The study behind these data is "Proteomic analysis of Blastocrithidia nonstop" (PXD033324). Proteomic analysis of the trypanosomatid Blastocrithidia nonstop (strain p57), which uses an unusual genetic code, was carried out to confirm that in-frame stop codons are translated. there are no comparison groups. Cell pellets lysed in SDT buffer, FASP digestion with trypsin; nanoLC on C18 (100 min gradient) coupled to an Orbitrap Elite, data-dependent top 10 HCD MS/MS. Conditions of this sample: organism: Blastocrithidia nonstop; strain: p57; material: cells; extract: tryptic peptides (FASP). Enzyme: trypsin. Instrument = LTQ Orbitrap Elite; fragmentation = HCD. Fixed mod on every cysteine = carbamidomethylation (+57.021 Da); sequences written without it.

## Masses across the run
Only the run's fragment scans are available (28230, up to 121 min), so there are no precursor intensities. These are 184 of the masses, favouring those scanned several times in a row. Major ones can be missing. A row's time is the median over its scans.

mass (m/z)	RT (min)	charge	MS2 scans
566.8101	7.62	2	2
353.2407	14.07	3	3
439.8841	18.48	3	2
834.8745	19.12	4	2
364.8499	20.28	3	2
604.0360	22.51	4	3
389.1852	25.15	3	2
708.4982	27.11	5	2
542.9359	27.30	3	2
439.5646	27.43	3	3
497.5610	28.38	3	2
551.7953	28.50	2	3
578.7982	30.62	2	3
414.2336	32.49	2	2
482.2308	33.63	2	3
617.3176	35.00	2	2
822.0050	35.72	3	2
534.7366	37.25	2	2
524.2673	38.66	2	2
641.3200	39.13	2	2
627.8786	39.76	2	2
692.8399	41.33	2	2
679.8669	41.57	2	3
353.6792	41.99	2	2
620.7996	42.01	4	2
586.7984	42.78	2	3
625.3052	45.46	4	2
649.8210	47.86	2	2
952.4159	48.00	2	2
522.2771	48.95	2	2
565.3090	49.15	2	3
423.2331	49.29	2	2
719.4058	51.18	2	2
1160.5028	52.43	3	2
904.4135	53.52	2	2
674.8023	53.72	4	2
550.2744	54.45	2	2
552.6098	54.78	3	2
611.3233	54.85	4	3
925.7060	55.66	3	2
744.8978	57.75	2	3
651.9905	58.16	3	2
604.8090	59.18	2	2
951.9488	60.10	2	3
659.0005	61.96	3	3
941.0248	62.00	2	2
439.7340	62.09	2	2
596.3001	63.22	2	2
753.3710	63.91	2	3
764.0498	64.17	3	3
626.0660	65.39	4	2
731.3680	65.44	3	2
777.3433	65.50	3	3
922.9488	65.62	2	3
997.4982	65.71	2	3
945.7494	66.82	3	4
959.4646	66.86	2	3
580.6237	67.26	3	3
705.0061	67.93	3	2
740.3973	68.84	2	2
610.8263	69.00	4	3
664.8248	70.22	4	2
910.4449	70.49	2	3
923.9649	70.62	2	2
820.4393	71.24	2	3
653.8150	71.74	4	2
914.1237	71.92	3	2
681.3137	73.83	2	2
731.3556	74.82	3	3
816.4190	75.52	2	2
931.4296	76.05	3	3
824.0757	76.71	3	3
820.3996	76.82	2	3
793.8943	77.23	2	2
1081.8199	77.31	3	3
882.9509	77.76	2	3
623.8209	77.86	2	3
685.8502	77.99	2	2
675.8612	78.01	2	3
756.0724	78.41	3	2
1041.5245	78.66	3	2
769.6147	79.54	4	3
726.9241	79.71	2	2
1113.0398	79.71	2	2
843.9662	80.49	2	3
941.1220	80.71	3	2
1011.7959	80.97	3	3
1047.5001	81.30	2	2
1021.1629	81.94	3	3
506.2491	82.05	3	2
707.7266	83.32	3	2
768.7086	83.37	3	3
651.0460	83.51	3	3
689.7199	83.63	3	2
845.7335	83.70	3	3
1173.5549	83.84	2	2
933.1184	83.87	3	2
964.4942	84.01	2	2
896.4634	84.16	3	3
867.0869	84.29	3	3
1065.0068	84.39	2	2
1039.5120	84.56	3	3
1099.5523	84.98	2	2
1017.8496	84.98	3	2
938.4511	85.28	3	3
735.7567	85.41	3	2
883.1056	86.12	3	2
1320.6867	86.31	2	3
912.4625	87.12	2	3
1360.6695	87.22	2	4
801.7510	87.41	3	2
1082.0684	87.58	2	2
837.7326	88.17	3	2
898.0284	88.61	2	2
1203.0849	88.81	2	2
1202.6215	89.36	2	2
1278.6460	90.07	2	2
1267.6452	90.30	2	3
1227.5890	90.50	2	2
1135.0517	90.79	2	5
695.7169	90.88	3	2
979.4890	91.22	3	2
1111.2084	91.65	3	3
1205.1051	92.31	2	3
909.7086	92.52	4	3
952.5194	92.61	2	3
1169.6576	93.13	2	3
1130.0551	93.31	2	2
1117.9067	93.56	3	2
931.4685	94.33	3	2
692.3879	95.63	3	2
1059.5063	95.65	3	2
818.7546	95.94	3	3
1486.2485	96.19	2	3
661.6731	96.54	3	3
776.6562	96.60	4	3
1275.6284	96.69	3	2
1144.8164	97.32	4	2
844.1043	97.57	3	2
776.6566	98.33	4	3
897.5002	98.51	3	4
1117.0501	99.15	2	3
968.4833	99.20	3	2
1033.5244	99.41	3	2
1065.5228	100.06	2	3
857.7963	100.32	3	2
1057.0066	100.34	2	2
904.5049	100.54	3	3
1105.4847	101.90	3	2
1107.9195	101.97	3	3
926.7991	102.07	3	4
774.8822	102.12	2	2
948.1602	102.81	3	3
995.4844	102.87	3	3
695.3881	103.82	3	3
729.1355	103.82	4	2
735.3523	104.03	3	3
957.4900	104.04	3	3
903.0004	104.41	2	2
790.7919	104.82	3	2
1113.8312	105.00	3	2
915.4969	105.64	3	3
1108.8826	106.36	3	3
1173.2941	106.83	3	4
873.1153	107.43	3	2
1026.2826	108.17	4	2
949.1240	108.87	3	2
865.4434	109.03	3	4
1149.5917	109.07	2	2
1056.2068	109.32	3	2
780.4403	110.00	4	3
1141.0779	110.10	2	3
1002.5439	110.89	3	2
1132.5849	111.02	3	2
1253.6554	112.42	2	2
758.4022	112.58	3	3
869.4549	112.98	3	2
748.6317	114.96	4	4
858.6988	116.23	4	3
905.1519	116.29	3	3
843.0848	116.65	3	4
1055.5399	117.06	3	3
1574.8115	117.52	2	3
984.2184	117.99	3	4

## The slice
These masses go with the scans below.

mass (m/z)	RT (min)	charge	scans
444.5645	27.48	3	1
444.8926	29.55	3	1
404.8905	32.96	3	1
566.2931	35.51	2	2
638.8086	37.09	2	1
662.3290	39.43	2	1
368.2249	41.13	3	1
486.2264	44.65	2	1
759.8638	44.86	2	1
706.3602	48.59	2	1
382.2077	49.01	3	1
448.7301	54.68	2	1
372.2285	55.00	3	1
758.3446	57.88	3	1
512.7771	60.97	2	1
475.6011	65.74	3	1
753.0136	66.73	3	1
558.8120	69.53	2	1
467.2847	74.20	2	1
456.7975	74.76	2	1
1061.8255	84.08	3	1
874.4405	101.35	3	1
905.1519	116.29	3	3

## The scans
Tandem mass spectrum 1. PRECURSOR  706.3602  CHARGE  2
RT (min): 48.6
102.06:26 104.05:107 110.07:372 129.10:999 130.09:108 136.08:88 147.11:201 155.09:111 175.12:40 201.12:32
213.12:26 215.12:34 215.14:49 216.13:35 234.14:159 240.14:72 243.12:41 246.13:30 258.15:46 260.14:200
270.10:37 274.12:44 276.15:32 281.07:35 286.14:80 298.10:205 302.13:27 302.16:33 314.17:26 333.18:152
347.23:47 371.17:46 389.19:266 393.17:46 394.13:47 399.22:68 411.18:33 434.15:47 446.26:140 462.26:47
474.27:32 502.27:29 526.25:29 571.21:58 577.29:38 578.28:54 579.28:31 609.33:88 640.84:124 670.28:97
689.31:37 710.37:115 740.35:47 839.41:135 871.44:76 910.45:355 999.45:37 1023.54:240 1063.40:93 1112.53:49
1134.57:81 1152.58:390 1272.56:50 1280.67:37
Ion assignments: y(1) +K at 147.11, y(2) +E at 276.15, y(3) +G at 333.18, y(4) +L at 446.26, y(5) +Y at 609.33, y(6) +T at 710.37, y(7) +E at 839.41, y(8) +A at 910.45, y(9) +I at 1023.54, y(10) +E at 1152.58, y(11) +K at 1280.67, y(11)++ at 640.84, b(2) +MK at 260.14, b(3) +E at 389.19, b(4) +I at 502.27, y(1)-H2O at 129.10, y(1)-NH3 at 130.09, y(2)-H2O at 258.15, y(10)-H2O at 1134.57, b(2)-NH3 at 243.12, b(3)-H2O at 371.17, a(4) at 474.27, int(AET) at 302.13, int(EIA) at 314.17, imm. E at 102.06, imm. M at 104.05, imm. Y at 136.08
Assignment: MKEIAETYLGEK, secure, 99%
Looks chimeric with: HCLCVYDDLSK [z=2] - y(2) at 234.14, b(2) at 298.10, y(3) at 347.23, b(3) at 411.18, y(4) at 462.26, b(4) at 571.21, y(5) at 577.29, b(5) at 670.28, y(6) at 740.35, y(8) at 999.45, b(8) at 1063.40, y(9) at 1112.53, y(10) at 1272.56

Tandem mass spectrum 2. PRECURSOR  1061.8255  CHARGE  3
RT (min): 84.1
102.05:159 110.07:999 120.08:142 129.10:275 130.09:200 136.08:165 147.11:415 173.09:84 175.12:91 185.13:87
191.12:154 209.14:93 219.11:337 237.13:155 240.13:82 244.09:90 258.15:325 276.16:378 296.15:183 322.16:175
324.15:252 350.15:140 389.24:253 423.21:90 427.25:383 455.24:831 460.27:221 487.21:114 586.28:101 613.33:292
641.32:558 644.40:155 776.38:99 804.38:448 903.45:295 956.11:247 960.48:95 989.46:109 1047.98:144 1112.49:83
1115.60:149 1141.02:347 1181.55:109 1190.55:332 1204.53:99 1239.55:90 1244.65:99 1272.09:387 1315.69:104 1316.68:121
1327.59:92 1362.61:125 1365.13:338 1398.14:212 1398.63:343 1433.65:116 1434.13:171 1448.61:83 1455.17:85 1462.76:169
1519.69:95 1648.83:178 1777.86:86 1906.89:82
Ion assignments: y(1) +K at 147.11, y(2) +E at 276.16, y(3) +L at 389.24, y(4) +A at 460.27, y(6) +LA at 644.40, y(10) at 1115.60, y(11) +E at 1244.65, y(12) +A at 1315.69, y(13) +F at 1462.76, y(15) +GE at 1648.83, y(16) +E at 1777.86, y(17) +E at 1906.89, y(19)++ +GM at 1047.98, y(21)++ +GE at 1141.02, y(22)++ +V at 1190.55, y(23)++ +Y at 1272.09, y(24)++ +W at 1365.13, y(25)++ +H at 1433.65, b(2) +AF at 219.11, b(4) +VH at 455.24, b(5) +W at 641.32, b(6) +Y at 804.38, b(7) +V at 903.45, b(8) +G at 960.48, b(24)++ at 1362.61, b(25)++ +A at 1398.14, y(1)-H2O at 129.10, y(1)-NH3 at 130.09, y(2)-H2O at 258.15, y(22)-H2O++ at 1181.55, b(21)-NH3++ at 1204.53, a(2) at 191.12, a(4) at 427.25, a(5) at 613.33, int(LA) at 185.13, int(VH-CO) at 209.14, int(VH) at 237.13, int(GEG) at 244.09, int(HW-CO) at 296.15, int(WY-CO) at 322.16, int(HW) at 324.15, int(WY) at 350.15, int(VHW) at 423.21, int(HWY) at 487.21, int(VHWY) at 586.28, imm. E at 102.05, imm. H at 110.07, imm. F at 120.08, imm. Y at 136.08, y(12) 13C at 1316.68
Assignment: AFVHWYVGEGMEEGEFAEAREDLAALEK, secure, 99%

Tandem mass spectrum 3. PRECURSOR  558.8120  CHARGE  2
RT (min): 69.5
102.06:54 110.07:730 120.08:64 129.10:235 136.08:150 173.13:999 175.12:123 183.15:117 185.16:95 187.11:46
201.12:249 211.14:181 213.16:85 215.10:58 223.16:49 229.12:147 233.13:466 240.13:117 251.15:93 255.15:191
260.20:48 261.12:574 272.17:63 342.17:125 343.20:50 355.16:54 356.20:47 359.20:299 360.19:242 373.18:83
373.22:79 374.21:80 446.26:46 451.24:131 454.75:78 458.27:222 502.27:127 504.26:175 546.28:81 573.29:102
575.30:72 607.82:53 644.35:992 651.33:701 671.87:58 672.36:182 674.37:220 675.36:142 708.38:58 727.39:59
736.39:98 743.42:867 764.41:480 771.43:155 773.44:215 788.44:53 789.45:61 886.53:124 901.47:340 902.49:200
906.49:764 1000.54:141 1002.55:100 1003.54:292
Ion assignments: y(1) +R at 175.12, y(3) +PS at 359.20, y(4) +V at 458.27, y(5) +W at 644.35, y(6) +V at 743.42, y(7) +Y at 906.49, y(8) +P at 1003.54, y(8)++ at 502.27, b(2) +IP at 211.14, b(3) +Y at 374.21, y(3)-NH3 at 342.17, b(3)-H2O at 356.20, a(2) at 183.15, int(PYV) at 360.19, int(PYVW) at 546.28, imm. Y at 136.08
Assignment: IPYVWVPSR, secure, 98%

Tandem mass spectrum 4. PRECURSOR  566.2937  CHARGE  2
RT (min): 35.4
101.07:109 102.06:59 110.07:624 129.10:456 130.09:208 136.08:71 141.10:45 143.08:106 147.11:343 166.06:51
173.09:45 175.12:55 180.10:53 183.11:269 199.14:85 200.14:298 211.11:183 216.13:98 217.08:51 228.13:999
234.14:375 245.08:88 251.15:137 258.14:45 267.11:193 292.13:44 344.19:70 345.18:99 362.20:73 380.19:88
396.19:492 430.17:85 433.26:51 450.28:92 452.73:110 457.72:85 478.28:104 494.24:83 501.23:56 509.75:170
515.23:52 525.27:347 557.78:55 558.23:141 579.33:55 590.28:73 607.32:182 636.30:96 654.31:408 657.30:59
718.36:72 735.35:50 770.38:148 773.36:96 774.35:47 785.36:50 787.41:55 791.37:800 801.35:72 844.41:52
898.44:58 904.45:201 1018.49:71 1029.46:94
Ion assignments: y(1) +K at 147.11, y(2) +S at 234.14, y(3) +Q at 362.20, y(4) +Y at 525.27, y(5) +E at 654.31, y(6) +H at 791.37, y(6)++ at 396.19, y(7) +I at 904.45, y(7)++ at 452.73, y(8) +N at 1018.49, y(8)++ at 509.75, b(2) +LN at 228.13, b(4) +IH at 478.28, b(5) +E at 607.32, b(6) +Y at 770.38, b(7) +Q at 898.44, y(1)-H2O at 129.10, y(1)-NH3 at 130.09, y(2)-H2O at 216.13, y(3)-H2O at 344.19, y(3)-NH3 at 345.18, y(5)-H2O at 636.30, y(6)-H2O at 773.36, y(8)-NH3++ at 501.23, b(2)-NH3 at 211.11, a(2) at 200.14, a(4) at 450.28, prec-NH3++ at 557.78, int(IH) at 251.15, int(HE) at 267.11, int(YQ) at 292.13, int(IHE) at 380.19, int(HEY) at 430.17, int(NIHE) at 494.24, int(HEYQ) at 558.23, imm. Q at 101.07, imm. E at 102.06, imm. H at 110.07, imm. Y at 136.08
Assignment: LNIHEYQSK, secure, 99%

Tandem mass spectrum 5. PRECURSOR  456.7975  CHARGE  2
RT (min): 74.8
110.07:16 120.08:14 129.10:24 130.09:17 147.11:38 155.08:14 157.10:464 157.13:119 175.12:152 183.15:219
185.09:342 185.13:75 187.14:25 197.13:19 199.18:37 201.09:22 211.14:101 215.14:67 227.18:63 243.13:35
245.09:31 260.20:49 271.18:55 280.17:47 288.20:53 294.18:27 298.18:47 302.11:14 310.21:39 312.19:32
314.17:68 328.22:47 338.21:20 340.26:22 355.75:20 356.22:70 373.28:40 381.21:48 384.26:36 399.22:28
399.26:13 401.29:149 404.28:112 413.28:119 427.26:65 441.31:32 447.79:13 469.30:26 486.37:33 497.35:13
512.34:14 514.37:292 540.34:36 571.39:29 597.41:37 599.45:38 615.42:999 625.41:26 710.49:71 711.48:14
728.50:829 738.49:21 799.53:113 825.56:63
Ion assignments: y(1) +R at 175.12, y(2) +L at 288.20, y(3) +L at 401.29, y(4) +L at 514.37, y(5) +T at 615.42, y(6) +L at 728.50, y(7) +P at 825.56, y(7)++ at 413.28, b(2) +SP at 185.09, b(3) +L at 298.18, b(4) +T at 399.22, y(2)-NH3 at 271.18, y(3)-NH3 at 384.26, y(4)-NH3 at 497.35, y(5)-H2O at 597.41, y(6)-H2O at 710.49, y(6)-NH3 at 711.48, y(6)-H2O++ at 355.75, y(7)-H2O++ at 404.28, b(3)-H2O at 280.17, b(4)-H2O at 381.21, a(2) at 157.10, prec-H2O++ at 447.79, int(PL-CO) at 183.15, int(LT-CO) at 187.14, int(LT-H2O) at 197.13, int(LL-CO) at 199.18, int(PL) at 211.14, int(LT) at 215.14, int(LL) at 227.18, int(PLT-H2O) at 294.18, int(LTL-H2O) at 310.21, int(PLT) at 312.19, int(LTL) at 328.22, int(LLL) at 340.26, int(LTLL) at 441.31
Assignment: SPLTLLLR, secure, 99%

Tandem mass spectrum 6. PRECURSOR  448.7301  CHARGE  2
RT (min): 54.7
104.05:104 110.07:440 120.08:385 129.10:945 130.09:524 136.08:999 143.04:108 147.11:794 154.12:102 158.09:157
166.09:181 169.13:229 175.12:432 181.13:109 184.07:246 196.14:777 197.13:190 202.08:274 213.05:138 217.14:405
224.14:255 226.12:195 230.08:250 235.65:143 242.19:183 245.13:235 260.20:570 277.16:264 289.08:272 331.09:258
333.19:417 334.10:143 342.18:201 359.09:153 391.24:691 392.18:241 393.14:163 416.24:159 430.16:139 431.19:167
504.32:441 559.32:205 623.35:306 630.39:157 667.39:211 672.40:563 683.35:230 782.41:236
Ion assignments: y(1) +K at 147.11, y(2) +L at 260.20, y(3) +M at 391.24, y(4) +I at 504.32, y(5) +Y at 667.39, y(6) +D at 782.41, b(2) +ND at 230.08, b(3) +Y at 393.14, y(1)-H2O at 129.10, y(1)-NH3 at 130.09, y(2)-H2O at 242.19, b(2)-NH3 at 213.05, a(2) at 202.08, int(DYI) at 392.18, imm. M at 104.05, imm. Y at 136.08
Assignment: NDYIMLK, secure, 99%

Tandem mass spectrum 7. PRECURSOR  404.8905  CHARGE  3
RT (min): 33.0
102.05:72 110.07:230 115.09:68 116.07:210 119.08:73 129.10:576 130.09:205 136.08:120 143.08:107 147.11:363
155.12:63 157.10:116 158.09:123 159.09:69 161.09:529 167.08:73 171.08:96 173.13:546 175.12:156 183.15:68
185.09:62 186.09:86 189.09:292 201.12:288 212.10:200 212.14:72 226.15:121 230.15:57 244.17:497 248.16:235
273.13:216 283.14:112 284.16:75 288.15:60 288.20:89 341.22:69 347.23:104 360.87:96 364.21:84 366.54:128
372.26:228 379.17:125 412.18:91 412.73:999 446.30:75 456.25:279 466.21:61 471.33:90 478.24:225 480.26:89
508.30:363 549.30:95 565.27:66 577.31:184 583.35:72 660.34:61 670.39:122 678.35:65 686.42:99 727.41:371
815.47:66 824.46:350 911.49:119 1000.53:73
Ion assignments: y(1) +K at 147.11, y(2) +T at 248.16, y(3) +V at 347.23, y(4) +V at 446.30, y(5) +H at 583.35, y(6) +S at 670.39, y(7) +G at 727.41, y(7)++ at 364.21, y(8) +P at 824.46, y(8)++ at 412.73, y(9) +S at 911.49, y(9)++ at 456.25, b(2) +TS at 189.09, y(1)-H2O at 129.10, y(1)-NH3 at 130.09, y(2)-H2O at 230.15, y(2)-NH3++ at 116.07, b(2)-H2O at 171.08, b(3)-H2O at 284.16, a(2) at 161.09, int(SP-CO) at 157.10, int(SP-H2O) at 167.08, int(SL-CO) at 173.13, int(SP) at 185.09, int(SL) at 201.12, int(SLS) at 288.15, int(PGSH) at 379.17, int(PGSHV) at 478.24, int(PGSHVV) at 577.31, imm. H at 110.07
Assignment: TSLSPGSHVVTK, secure, 99%

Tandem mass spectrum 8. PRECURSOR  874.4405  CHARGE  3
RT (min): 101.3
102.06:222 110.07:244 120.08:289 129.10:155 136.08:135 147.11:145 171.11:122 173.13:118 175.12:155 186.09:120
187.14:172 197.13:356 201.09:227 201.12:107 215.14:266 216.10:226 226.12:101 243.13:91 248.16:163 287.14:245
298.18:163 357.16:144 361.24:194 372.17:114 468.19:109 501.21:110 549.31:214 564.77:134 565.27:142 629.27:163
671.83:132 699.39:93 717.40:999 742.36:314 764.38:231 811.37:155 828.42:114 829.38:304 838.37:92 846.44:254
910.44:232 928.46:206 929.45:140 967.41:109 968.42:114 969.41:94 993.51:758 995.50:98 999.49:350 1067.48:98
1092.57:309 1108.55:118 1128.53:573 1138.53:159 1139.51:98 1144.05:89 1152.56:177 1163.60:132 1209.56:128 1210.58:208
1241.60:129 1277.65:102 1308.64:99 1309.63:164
Ion assignments: y(1) +K at 147.11, y(2) +T at 248.16, y(3) +L at 361.24, y(5) +GM at 549.31, y(7) +PA at 717.40, y(8) +E at 846.44, y(9) +F at 993.51, y(10) +V at 1092.57, b(3) +AYH at 372.17, b(4) +E at 501.21, b(5) +Q at 629.27, b(6) +L at 742.36, b(7) +S at 829.38, b(8) +V at 928.46, b(9) +A at 999.49, y(1)-H2O at 129.10, y(7)-H2O at 699.39, y(8)-H2O at 828.42, b(7)-H2O at 811.37, b(8)-H2O at 910.44, b(11)-NH3 at 1210.58, int(VA) at 171.11, int(LS-CO) at 173.13, int(IT-CO) at 187.14, int(IT-H2O) at 197.13, int(LS) at 201.12, int(IT) at 215.14, int(TN) at 216.10, int(PAG) at 226.12, int(PAGM) at 357.16, imm. E at 102.06, imm. H at 110.07, imm. F at 120.08, imm. Y at 136.08
Assignment: AYHEQLSVADITNSVFEPAGMLTK, probable, 90%

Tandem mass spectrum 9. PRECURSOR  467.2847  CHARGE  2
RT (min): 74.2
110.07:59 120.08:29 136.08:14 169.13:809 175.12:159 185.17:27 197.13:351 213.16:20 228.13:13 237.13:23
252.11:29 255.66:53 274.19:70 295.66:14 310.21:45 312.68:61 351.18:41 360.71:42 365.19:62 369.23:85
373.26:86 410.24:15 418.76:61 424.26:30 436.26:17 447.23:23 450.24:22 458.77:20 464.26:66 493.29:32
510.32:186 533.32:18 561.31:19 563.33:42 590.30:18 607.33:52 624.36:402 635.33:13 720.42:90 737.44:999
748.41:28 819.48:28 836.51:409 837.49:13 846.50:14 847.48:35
Ion assignments: y(1) +R at 175.12, y(2) +V at 274.19, y(3) +V at 373.26, y(4) +H at 510.32, y(4)++ at 255.66, y(5) +N at 624.36, y(5)++ at 312.68, y(6) +L at 737.44, y(6)++ at 369.23, y(7) +V at 836.51, y(7)++ at 418.76, b(2) +PV at 197.13, b(3) +L at 310.21, b(4) +N at 424.26, b(5) +H at 561.31, y(4)-NH3 at 493.29, y(5)-NH3 at 607.33, y(6)-NH3 at 720.42, y(6)-NH3++ at 360.71, y(7)-NH3 at 819.48, y(7)-NH3++ at 410.24, a(2) at 169.13, a(5) at 533.32, prec-NH3++ at 458.77, int(VL-CO) at 185.17, int(VL) at 213.16, int(LN) at 228.13, int(HV) at 237.13, int(NH) at 252.11, int(NHV) at 351.18, int(LNH) at 365.19, int(NHVV) at 450.24, int(VLNH) at 464.26, imm. H at 110.07
Assignment: PVLNHVVR, secure, 99%

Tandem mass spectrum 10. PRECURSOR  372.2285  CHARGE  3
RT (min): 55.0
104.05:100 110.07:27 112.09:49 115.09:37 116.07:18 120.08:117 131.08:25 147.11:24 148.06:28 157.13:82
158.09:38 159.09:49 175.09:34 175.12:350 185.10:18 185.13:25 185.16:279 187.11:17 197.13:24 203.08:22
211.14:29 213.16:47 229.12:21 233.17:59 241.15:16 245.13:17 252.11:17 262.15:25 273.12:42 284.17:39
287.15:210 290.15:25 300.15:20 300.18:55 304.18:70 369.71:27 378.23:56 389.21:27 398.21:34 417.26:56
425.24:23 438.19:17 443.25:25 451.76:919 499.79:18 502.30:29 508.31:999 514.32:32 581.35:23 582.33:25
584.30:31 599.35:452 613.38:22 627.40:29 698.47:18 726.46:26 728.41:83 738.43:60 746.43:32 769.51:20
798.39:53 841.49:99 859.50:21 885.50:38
Ion assignments: y(1) +R at 175.12, y(2) +D at 290.15, y(3) +V at 389.21, y(4) +L at 502.30, y(5) +P at 599.35, y(5)++ at 300.18, y(6)++ +R at 378.23, y(7)++ +F at 451.76, y(8)++ +L at 508.31, b(2) +VL at 213.16, b(5) +FRP at 613.38, b(6) +L at 726.46, y(1)-NH3 at 158.09, y(2)-NH3 at 273.12, y(5)-H2O at 581.35, y(5)-NH3 at 582.33, y(6)-NH3 at 738.43, y(6)-NH3++ at 369.71, y(7)-NH3 at 885.50, y(7)-NH3++ at 443.25, y(8)-NH3++ at 499.79, a(2) at 185.16, a(6) at 698.47, int(PL) at 211.14, int(FR) at 304.18, int(LFR) at 417.26, int(PLVD) at 425.24, int(LFRP) at 514.32, imm. R-NH3 at 112.09, imm. F at 120.08
Assignment: VLFRPLVDR, secure, 99%

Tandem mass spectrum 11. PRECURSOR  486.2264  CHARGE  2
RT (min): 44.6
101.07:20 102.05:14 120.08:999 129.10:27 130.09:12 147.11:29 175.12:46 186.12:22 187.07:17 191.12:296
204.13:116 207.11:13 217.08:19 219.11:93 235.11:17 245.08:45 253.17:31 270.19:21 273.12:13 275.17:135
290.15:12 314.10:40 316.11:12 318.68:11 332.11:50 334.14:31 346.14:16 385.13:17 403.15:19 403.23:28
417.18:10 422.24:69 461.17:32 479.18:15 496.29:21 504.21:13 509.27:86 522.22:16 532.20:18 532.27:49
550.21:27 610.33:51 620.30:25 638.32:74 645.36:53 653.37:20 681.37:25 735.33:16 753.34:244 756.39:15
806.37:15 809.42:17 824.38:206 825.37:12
Ion assignments: y(1) +K at 147.11, y(2) +G at 204.13, y(3) +A at 275.17, y(4) +F at 422.24, y(5) +S at 509.27, y(6) +E at 638.32, y(7) +D at 753.34, y(8) +A at 824.38, b(2) +FA at 219.11, b(3) +D at 334.14, b(5) +ES at 550.21, y(1)-H2O at 129.10, y(1)-NH3 at 130.09, y(2)-H2O at 186.12, y(6)-H2O at 620.30, y(7)-H2O at 735.33, y(8)-H2O at 806.37, b(5)-H2O at 532.20, a(2) at 191.12, a(5) at 522.22, int(AD) at 187.07, int(SF-CO) at 207.11, int(ES) at 217.08, int(SF) at 235.11, int(DE) at 245.08, int(DES-H2O) at 314.10, int(ADE) at 316.11, int(DES) at 332.11, int(ADES) at 403.15, int(DESF) at 479.18, imm. E at 102.05, imm. F at 120.08
Assignment: FADESFAGK, secure, 99%

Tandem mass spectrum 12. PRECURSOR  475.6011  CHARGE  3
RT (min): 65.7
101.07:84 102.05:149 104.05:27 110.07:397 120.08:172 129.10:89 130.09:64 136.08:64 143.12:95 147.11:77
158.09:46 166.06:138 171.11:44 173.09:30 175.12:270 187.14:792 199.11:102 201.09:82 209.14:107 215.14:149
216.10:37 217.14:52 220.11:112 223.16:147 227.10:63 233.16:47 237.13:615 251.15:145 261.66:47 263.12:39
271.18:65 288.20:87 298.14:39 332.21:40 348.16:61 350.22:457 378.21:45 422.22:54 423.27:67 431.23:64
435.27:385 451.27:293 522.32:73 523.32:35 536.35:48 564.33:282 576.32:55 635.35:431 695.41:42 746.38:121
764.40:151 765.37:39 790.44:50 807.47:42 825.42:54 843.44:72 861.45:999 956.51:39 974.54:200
Ion assignments: y(1) +R at 175.12, y(2) +I at 288.20, y(3) +F at 435.27, y(5) +AE at 635.35, y(6) +E at 764.40, y(7) +P at 861.45, y(7)++ at 431.23, y(8) +I at 974.54, b(2) +TL at 215.14, b(4) +VH at 451.27, y(1)-NH3 at 158.09, y(2)-NH3 at 271.18, y(6)-H2O at 746.38, y(7)-H2O at 843.44, y(7)-H2O++ at 422.22, a(2) at 187.14, a(4) at 423.27, int(EA-CO) at 173.09, int(PE-CO) at 199.11, int(EA) at 201.09, int(VH-CO) at 209.14, int(HI-CO) at 223.16, int(PE) at 227.10, int(VH) at 237.13, int(HI) at 251.15, int(PEA) at 298.14, int(AEF) at 348.16, int(LVH) at 350.22, imm. E at 102.05, imm. H at 110.07, imm. F at 120.08
Assignment: TLVHIPEAEFIR, secure, 99%

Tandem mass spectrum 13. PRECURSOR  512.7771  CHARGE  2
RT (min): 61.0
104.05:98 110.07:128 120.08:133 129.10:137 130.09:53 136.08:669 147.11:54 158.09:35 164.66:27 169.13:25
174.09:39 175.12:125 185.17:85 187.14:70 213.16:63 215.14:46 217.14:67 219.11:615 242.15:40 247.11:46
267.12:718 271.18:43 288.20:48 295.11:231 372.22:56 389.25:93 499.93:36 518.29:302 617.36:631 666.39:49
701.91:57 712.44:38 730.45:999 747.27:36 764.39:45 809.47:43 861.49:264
Ion assignments: y(1) +R at 175.12, y(2) +L at 288.20, y(3) +T at 389.25, y(4) +E at 518.29, y(5) +V at 617.36, y(6) +I at 730.45, b(2) +FM[+15.9949] at 295.11, y(1)-NH3 at 158.09, y(2)-NH3 at 271.18, y(3)-NH3 at 372.22, y(6)-H2O at 712.44, a(2) at 267.12, int(IV-CO) at 185.17, int(TL-CO) at 187.14, int(IV) at 213.16, int(TL) at 215.14, imm. M at 104.05, imm. F at 120.08
Assignment: FM[+15.9949]IVETLR, secure, 99%

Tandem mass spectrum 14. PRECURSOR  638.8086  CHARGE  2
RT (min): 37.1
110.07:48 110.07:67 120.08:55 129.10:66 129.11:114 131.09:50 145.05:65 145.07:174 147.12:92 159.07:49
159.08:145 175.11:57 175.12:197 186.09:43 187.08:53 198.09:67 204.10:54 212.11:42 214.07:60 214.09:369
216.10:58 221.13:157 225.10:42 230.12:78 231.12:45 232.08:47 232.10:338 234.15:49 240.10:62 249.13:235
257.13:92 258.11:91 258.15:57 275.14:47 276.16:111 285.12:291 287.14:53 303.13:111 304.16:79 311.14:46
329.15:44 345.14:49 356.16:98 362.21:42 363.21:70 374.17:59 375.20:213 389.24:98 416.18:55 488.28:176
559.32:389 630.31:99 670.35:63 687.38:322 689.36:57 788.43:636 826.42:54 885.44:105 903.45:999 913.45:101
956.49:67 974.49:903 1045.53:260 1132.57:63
Ion assignments: y(2) +ER at 304.16, y(3) +A at 375.20, y(4) +L at 488.28, y(5) +A at 559.32, y(6) +Q at 687.38, y(7) +T at 788.43, y(8) +D at 903.45, y(9) +A at 974.49, y(10) +A at 1045.53, y(11) +S at 1132.57, b(4) at 303.13, b(5) +A at 374.17, y(6)-NH3 at 670.35, y(8)-H2O at 885.44, y(9)-H2O at 956.49, b(4)-H2O at 285.12, b(5)-H2O at 356.16, int(DTQ) at 345.14, int(ADTQ) at 416.18
Assignment: SGSAADTQALAER, secure, 99%

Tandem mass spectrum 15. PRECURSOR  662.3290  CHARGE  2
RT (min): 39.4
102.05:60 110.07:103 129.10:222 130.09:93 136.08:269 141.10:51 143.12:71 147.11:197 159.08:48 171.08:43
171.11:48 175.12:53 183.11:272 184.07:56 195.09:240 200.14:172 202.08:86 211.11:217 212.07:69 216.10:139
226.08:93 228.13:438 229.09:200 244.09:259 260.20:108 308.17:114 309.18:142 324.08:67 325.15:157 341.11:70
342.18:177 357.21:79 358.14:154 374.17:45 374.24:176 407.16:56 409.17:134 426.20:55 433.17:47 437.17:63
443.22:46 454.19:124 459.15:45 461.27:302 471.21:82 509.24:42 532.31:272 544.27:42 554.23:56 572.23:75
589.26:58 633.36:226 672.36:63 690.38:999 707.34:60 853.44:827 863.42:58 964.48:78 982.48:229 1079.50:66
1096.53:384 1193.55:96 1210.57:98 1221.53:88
Ion assignments: y(1) +K at 147.11, y(2) +I at 260.20, y(3) +N at 374.24, y(4) +S at 461.27, y(5) +A at 532.31, y(6) +T at 633.36, y(7) +G at 690.38, y(8) +Y at 853.44, y(9) +E at 982.48, y(10) +N at 1096.53, y(11) +N at 1210.57, b(2) +LN at 228.13, b(3) +N at 342.18, b(4) +E at 471.21, y(1)-H2O at 129.10, y(1)-NH3 at 130.09, y(3)-NH3 at 357.21, y(7)-H2O at 672.36, y(9)-H2O at 964.48, y(10)-NH3 at 1079.50, y(11)-NH3 at 1193.55, b(2)-NH3 at 211.11, b(3)-NH3 at 325.15, b(4)-NH3 at 454.19, a(2) at 200.14, a(4) at 443.22, int(GT) at 159.08, int(SN-H2O) at 184.07, int(SN) at 202.08, int(NE-CO) at 216.10, int(NE-H2O) at 226.08, int(NN) at 229.09, int(NE) at 244.09, int(NNE) at 358.14, int(TASN) at 374.17, int(NEY) at 407.16, imm. E at 102.05, imm. Y at 136.08
Assignment: LNNEYGTASNIK, secure, 99%

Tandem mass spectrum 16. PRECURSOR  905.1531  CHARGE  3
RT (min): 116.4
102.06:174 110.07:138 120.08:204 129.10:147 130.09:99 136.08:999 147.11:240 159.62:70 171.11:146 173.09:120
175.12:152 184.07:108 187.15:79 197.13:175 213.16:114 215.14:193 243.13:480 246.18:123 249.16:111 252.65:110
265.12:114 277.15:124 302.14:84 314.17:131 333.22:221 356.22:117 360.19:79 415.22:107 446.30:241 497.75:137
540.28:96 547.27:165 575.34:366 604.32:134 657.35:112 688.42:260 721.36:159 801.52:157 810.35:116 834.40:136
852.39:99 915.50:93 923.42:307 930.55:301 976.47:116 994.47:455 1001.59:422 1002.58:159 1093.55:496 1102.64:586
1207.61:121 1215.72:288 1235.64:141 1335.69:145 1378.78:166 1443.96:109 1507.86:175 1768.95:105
Ion assignments: no ion series assigned
Assignment: no confident match

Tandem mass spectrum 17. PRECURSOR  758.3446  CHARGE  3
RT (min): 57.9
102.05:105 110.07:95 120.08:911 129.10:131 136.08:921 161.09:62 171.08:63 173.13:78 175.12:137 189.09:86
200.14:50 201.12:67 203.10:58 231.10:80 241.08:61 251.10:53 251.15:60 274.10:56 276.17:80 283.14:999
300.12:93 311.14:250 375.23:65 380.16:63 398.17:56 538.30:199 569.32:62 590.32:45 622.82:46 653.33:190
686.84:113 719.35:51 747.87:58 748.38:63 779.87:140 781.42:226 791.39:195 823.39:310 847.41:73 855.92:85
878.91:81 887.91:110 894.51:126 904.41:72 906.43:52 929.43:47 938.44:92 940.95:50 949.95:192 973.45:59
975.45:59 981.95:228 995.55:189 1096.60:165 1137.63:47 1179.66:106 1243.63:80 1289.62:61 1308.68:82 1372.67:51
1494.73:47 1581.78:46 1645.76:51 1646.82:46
Ion assignments: y(1) +R at 175.12, y(2) +T at 276.17, y(3) +V at 375.23, y(4) +Y at 538.30, y(5) +D at 653.33, y(6) +K at 781.42, y(7) +L at 894.51, y(8) +T at 995.55, y(9) +T at 1096.60, y(10) +M[+15.9949] at 1243.63, y(11) +E at 1372.67, y(11)++ at 686.84, y(13)++ +GE at 779.87, y(14) +S at 1645.76, y(14)++ at 823.39, y(15)++ +E at 887.91, y(16)++ +T at 938.44, y(17)++ +S at 981.95, b(2) +FY at 311.14, b(3) +S at 398.17, y(11)-CH4SO at 1308.68, y(13)-CH4SO at 1494.73, y(13)-CH4SO++ at 747.87, y(14)-CH4SO at 1581.78, y(14)-CH4SO++ at 791.39, y(15)-H2O++ at 878.91, y(16)-CH4SO++ at 906.43, y(16)-H2O++ at 929.43, y(17)-CH4SO++ at 949.95, y(17)-NH3++ at 973.45, b(3)-H2O at 380.16, a(2) at 283.14, int(ST-CO) at 161.09, int(ST-H2O) at 171.08, int(VT-CO) at 173.13, int(ST) at 189.09, int(VT) at 201.12, int(TT) at 203.10, int(TE) at 231.10, int(YS) at 251.10, int(ESG) at 274.10, imm. E at 102.05, imm. F at 120.08, imm. Y at 136.08
Assignment: FYSTESGEEM[+15.9949]TTLKDYVTR, secure, 99%

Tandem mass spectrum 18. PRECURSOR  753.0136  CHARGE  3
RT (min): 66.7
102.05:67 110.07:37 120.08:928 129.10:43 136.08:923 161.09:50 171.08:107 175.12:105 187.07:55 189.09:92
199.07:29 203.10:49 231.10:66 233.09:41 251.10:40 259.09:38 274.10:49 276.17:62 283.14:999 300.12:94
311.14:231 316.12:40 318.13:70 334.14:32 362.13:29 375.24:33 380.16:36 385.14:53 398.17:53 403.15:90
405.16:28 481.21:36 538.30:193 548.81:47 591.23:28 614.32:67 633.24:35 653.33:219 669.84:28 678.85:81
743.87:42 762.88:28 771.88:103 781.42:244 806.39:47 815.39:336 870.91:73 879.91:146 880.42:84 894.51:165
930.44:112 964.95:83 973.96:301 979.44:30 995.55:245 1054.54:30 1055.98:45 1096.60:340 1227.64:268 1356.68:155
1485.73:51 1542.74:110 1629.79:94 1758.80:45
Relative to scan 17, this peptide measures about 15.99 Da lighter. Recurring here: scan 17's y(2), y(3), y(4), y(5), y(6), y(7), y(8) and y(9). Moved by the same mass, divided by the ion's charge: scan 17's y(10) to 1227.64, y(11) to 1356.68, y(11)++ to 678.85, y(13)++ to 771.88, y(14) to 1629.79.
Ion assignments: y(1) +R at 175.12, y(2) +T at 276.17, y(3) +V at 375.24, y(4) +Y at 538.30, y(5) +D at 653.33, y(6) +K at 781.42, y(7) +L at 894.51, y(8) +T at 995.55, y(9) +T at 1096.60, y(9)++ at 548.81, y(10) +M at 1227.64, y(10)++ at 614.32, y(11) +E at 1356.68, y(11)++ at 678.85, y(12) +E at 1485.73, y(13) +G at 1542.74, y(13)++ at 771.88, y(14) +S at 1629.79, y(14)++ at 815.39, y(15) +E at 1758.80, y(15)++ at 879.91, y(16)++ +T at 930.44, y(17)++ +S at 973.96, b(2) +FY at 311.14, b(3) +S at 398.17, y(11)-H2O++ at 669.84, y(13)-H2O++ at 762.88, y(14)-H2O++ at 806.39, y(15)-H2O++ at 870.91, y(17)-H2O++ at 964.95, b(3)-H2O at 380.16, b(4)-H2O at 481.21, a(2) at 283.14, int(ST-CO) at 161.09, int(ST-H2O) at 171.08, int(GE) at 187.07, int(ST) at 189.09, int(TT) at 203.10, int(TE) at 231.10, int(MT) at 233.09, int(YS) at 251.10, int(EE) at 259.09, int(ESG) at 274.10, int(STE-H2O) at 300.12, int(GEE) at 316.12, int(STE) at 318.13, int(ESGE) at 403.15, int(STES) at 405.16, imm. E at 102.05, imm. F at 120.08, imm. Y at 136.08
Assignment: FYSTESGEEMTTLKDYVTR, secure, 99%

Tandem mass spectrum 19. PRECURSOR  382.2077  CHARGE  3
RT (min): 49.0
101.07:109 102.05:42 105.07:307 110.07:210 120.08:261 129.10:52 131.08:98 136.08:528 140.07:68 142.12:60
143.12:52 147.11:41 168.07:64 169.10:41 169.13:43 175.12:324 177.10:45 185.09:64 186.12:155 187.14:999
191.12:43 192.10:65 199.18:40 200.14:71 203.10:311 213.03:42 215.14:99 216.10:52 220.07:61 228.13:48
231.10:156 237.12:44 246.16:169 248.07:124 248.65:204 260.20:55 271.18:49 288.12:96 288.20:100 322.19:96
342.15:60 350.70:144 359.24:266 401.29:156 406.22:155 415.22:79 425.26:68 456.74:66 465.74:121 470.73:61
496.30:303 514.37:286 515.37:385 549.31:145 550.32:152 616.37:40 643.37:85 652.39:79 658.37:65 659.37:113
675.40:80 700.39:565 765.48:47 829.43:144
Ion assignments: y(1) +R at 175.12, y(2) +A at 246.16, y(3) +I at 359.24, y(4) +H at 496.30, y(4)++ at 248.65, y(5) +F at 643.37, y(5)++ at 322.19, y(6) +G at 700.39, y(6)++ at 350.70, y(7) +E at 829.43, y(7)++ at 415.22, y(8)++ +T at 465.74, b(2) +TI at 215.14, y(7)-H2O++ at 406.22, y(8)-H2O++ at 456.74, a(2) at 187.14, int(TE-CO) at 203.10, int(TE) at 231.10, int(TEG) at 288.12, int(GFH) at 342.15, imm. E at 102.05, imm. H at 110.07, imm. F at 120.08
Assignment: TITEGFHIAR, secure, 99%

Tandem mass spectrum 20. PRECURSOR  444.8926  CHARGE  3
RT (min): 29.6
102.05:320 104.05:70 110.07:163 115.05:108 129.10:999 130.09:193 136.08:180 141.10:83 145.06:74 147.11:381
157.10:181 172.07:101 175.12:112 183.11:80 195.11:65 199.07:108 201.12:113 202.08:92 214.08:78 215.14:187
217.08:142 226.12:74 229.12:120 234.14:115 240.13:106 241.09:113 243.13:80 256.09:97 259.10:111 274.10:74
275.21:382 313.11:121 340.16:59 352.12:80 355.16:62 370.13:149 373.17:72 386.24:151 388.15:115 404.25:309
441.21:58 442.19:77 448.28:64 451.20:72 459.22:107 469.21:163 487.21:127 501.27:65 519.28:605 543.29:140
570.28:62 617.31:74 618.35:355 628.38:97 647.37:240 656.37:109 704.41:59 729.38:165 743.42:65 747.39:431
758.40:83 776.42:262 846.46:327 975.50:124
Ion assignments: y(1) +K at 147.11, y(2) +K at 275.21, y(3) +E at 404.25, y(4) +N[+0.9840] at 519.28, y(5) +V at 618.35, y(6) +E at 747.39, y(7) +V at 846.46, y(8) +E at 975.50, b(2) +VG at 157.10, b(6) at 487.21, y(1)-NH3 at 130.09, y(3)-H2O at 386.24, y(4)-H2O at 501.27, y(6)-H2O at 729.38, b(5)-H2O at 340.16, b(6)-H2O at 469.21, a(2) at 129.10, a(6) at 459.22, int(GG) at 115.05, int(GS) at 145.06, int(GGG) at 172.07, int(SE-H2O) at 199.07, int(EV-CO) at 201.12, int(GGS) at 202.08, int(SE) at 217.08, int(EV) at 229.12, int(GSE-H2O) at 256.09, int(GGGS) at 259.10, int(GSE) at 274.10, int(N[+0.9840]EK-H2O) at 355.16, int(N[+0.9840]EK) at 373.17, imm. E at 102.05
Assignment: VGGGSEVEVN[+0.9840]EKK, secure, 99%

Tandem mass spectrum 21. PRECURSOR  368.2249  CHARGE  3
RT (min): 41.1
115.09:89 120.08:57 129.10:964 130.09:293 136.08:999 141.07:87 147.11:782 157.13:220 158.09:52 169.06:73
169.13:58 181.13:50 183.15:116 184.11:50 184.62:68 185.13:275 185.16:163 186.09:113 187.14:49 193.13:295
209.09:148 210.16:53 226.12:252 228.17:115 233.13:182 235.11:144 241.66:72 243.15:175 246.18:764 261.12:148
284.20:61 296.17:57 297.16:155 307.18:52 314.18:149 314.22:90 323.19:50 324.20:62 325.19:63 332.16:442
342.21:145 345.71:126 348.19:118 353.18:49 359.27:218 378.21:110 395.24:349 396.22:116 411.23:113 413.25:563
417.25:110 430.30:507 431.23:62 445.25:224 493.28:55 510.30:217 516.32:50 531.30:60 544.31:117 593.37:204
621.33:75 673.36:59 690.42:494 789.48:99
Ion assignments: y(1) +K at 147.11, y(2) +V at 246.18, y(3) +I at 359.27, y(4) +A at 430.30, y(5) +Y at 593.37, y(6) +P at 690.42, y(6)++ at 345.71, y(7) +V at 789.48, y(9)++ +NK at 516.32, b(2) +AN at 186.09, b(3) +K at 314.18, b(4) +V at 413.25, b(5) +P at 510.30, b(6) +Y at 673.36, y(1)-H2O at 129.10, y(1)-NH3 at 130.09, y(2)-H2O at 228.17, b(2)-NH3 at 169.06, b(3)-H2O at 296.17, b(3)-NH3 at 297.16, b(4)-NH3 at 396.22, b(5)-NH3 at 493.28, a(2) at 158.09, int(AI-CO) at 157.13, int(AI) at 185.13, int(PY-CO) at 233.13, int(YA) at 235.11, int(NK) at 243.15, int(PY) at 261.12, int(AIV) at 284.20, int(PYA) at 332.16, int(NKV) at 342.21, int(YAI) at 348.19, int(VPYA) at 431.23, int(PYAI) at 445.25, int(PYAIV) at 544.31, imm. Y at 136.08
Assignment: ANKVPYAIVK, secure, 99%

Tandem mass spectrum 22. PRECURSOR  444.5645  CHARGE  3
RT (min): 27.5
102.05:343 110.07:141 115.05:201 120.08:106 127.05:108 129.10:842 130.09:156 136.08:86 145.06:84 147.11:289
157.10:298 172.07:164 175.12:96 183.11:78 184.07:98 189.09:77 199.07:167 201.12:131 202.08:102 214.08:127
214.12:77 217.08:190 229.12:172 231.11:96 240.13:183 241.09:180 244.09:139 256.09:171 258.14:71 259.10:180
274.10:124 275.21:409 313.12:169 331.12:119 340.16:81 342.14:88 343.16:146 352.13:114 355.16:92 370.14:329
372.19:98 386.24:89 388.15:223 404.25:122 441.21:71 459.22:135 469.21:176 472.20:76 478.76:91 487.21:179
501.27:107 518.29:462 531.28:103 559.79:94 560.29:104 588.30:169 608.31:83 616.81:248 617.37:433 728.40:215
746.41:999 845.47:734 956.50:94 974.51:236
Relative to scan 20, the neutral mass is about 0.98 Da lighter. The peaks in common include scan 20's b(2), b(6), y(1), y(2) and y(3). Moved by the same mass: scan 20's y(4) to 518.29, y(6) to 746.41, y(7) to 845.47, y(8) to 974.51.
Ion assignments: y(1) +K at 147.11, y(2) +K at 275.21, y(3) +E at 404.25, y(4) +N at 518.29, y(6) +EV at 746.41, y(7) +V at 845.47, y(8) +E at 974.51, y(9)++ +S at 531.28, y(10)++ +G at 559.79, y(11)++ +G at 588.30, y(12)++ +G at 616.81, b(2) +VG at 157.10, b(3) +G at 214.12, b(6) +GSE at 487.21, y(1)-NH3 at 130.09, y(3)-H2O at 386.24, y(4)-NH3 at 501.27, y(6)-H2O at 728.40, y(8)-H2O at 956.50, y(8)-H2O++ at 478.76, b(5)-H2O at 340.16, b(6)-H2O at 469.21, a(2) at 129.10, a(6) at 459.22, int(GG) at 115.05, int(GS-H2O) at 127.05, int(GS) at 145.06, int(GGG) at 172.07, int(GGS-H2O) at 184.07, int(SE-CO) at 189.09, int(SE-H2O) at 199.07, int(EV-CO) at 201.12, int(GGS) at 202.08, int(SE) at 217.08, int(EV) at 229.12, int(EK-H2O) at 240.13, int(NE) at 244.09, int(GSE-H2O) at 256.09, int(EK) at 258.14, int(GGGS) at 259.10, int(GSE) at 274.10, int(GGSE) at 331.12, int(EVN) at 343.16, int(NEK) at 372.19, int(EVNE) at 472.20, imm. E at 102.05, y(10)++ 13C at 560.29
Assignment: VGGGSEVEVNEKK, secure, 99%

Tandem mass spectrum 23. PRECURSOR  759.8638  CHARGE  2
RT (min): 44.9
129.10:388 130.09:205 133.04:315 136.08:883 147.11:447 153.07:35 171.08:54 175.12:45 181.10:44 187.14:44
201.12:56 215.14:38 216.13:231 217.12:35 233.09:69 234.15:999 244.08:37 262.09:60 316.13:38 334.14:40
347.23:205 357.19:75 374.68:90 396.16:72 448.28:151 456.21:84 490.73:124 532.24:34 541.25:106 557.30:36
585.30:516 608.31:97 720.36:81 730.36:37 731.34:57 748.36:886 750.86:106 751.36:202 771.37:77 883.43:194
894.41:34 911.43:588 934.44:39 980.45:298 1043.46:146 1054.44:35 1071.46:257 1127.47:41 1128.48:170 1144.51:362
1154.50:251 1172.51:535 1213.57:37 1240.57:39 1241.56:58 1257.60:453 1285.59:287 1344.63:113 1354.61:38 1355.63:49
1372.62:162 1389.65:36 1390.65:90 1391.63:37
Ion assignments: y(1) +K at 147.11, y(2) +S at 234.15, y(3) +L at 347.23, y(4) +T at 448.28, y(5) +C at 608.31, y(6) +Y at 771.37, y(7) +Y at 934.44, y(8)++ +E at 532.24, b(3) +RAE at 357.19, b(5) +VE at 585.30, b(6) +Y at 748.36, b(6)++ at 374.68, b(7) +Y at 911.43, b(7)++ at 456.21, b(8) +C at 1071.46, b(9) +T at 1172.51, b(10) +L at 1285.59, b(11) +S at 1372.62, y(1)-H2O at 129.10, y(1)-NH3 at 130.09, y(2)-H2O at 216.13, y(2)-NH3 at 217.12, b(6)-H2O at 730.36, b(6)-NH3 at 731.34, b(7)-NH3 at 894.41, b(8)-NH3 at 1054.44, b(9)-H2O at 1154.50, b(11)-H2O at 1354.61, a(5) at 557.30, a(6) at 720.36, a(7) at 883.43, a(8) at 1043.46, a(9) at 1144.51, a(10) at 1257.60, a(11) at 1344.63, prec-H2O++ at 750.86, prec-NH3++ at 751.36, int(TL-CO) at 187.14, int(LS) at 201.12, int(TL) at 215.14, int(CT-H2O) at 244.08, int(CT) at 262.09, imm. C(cam) at 133.04, imm. Y at 136.08
Assignment: RAEVEYYCTLSK, secure, 99%

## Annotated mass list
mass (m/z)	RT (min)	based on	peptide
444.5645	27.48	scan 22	VGGGSEVEVNEKK
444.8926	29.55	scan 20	VGGGSEVEVN[+0.9840]EKK
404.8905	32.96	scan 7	TSLSPGSHVVTK
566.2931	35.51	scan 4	LNIHEYQSK
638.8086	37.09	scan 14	SGSAADTQALAER
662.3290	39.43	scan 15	LNNEYGTASNIK
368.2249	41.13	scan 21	ANKVPYAIVK
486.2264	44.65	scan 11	FADESFAGK
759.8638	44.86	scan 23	RAEVEYYCTLSK
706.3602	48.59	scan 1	MKEIAETYLGEK
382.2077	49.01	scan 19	TITEGFHIAR
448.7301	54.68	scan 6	NDYIMLK
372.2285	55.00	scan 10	VLFRPLVDR
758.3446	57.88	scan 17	FYSTESGEEM[+15.9949]TTLKDYVTR
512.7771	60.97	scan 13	FM[+15.9949]IVETLR
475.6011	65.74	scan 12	TLVHIPEAEFIR
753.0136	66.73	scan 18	FYSTESGEEMTTLKDYVTR
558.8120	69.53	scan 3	IPYVWVPSR
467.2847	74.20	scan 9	PVLNHVVR
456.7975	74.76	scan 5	SPLTLLLR
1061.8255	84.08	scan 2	AFVHWYVGEGMEEGEFAEAREDLAALEK
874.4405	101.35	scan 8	AYHEQLSVADITNSVFEPAGMLTK
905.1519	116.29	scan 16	not assigned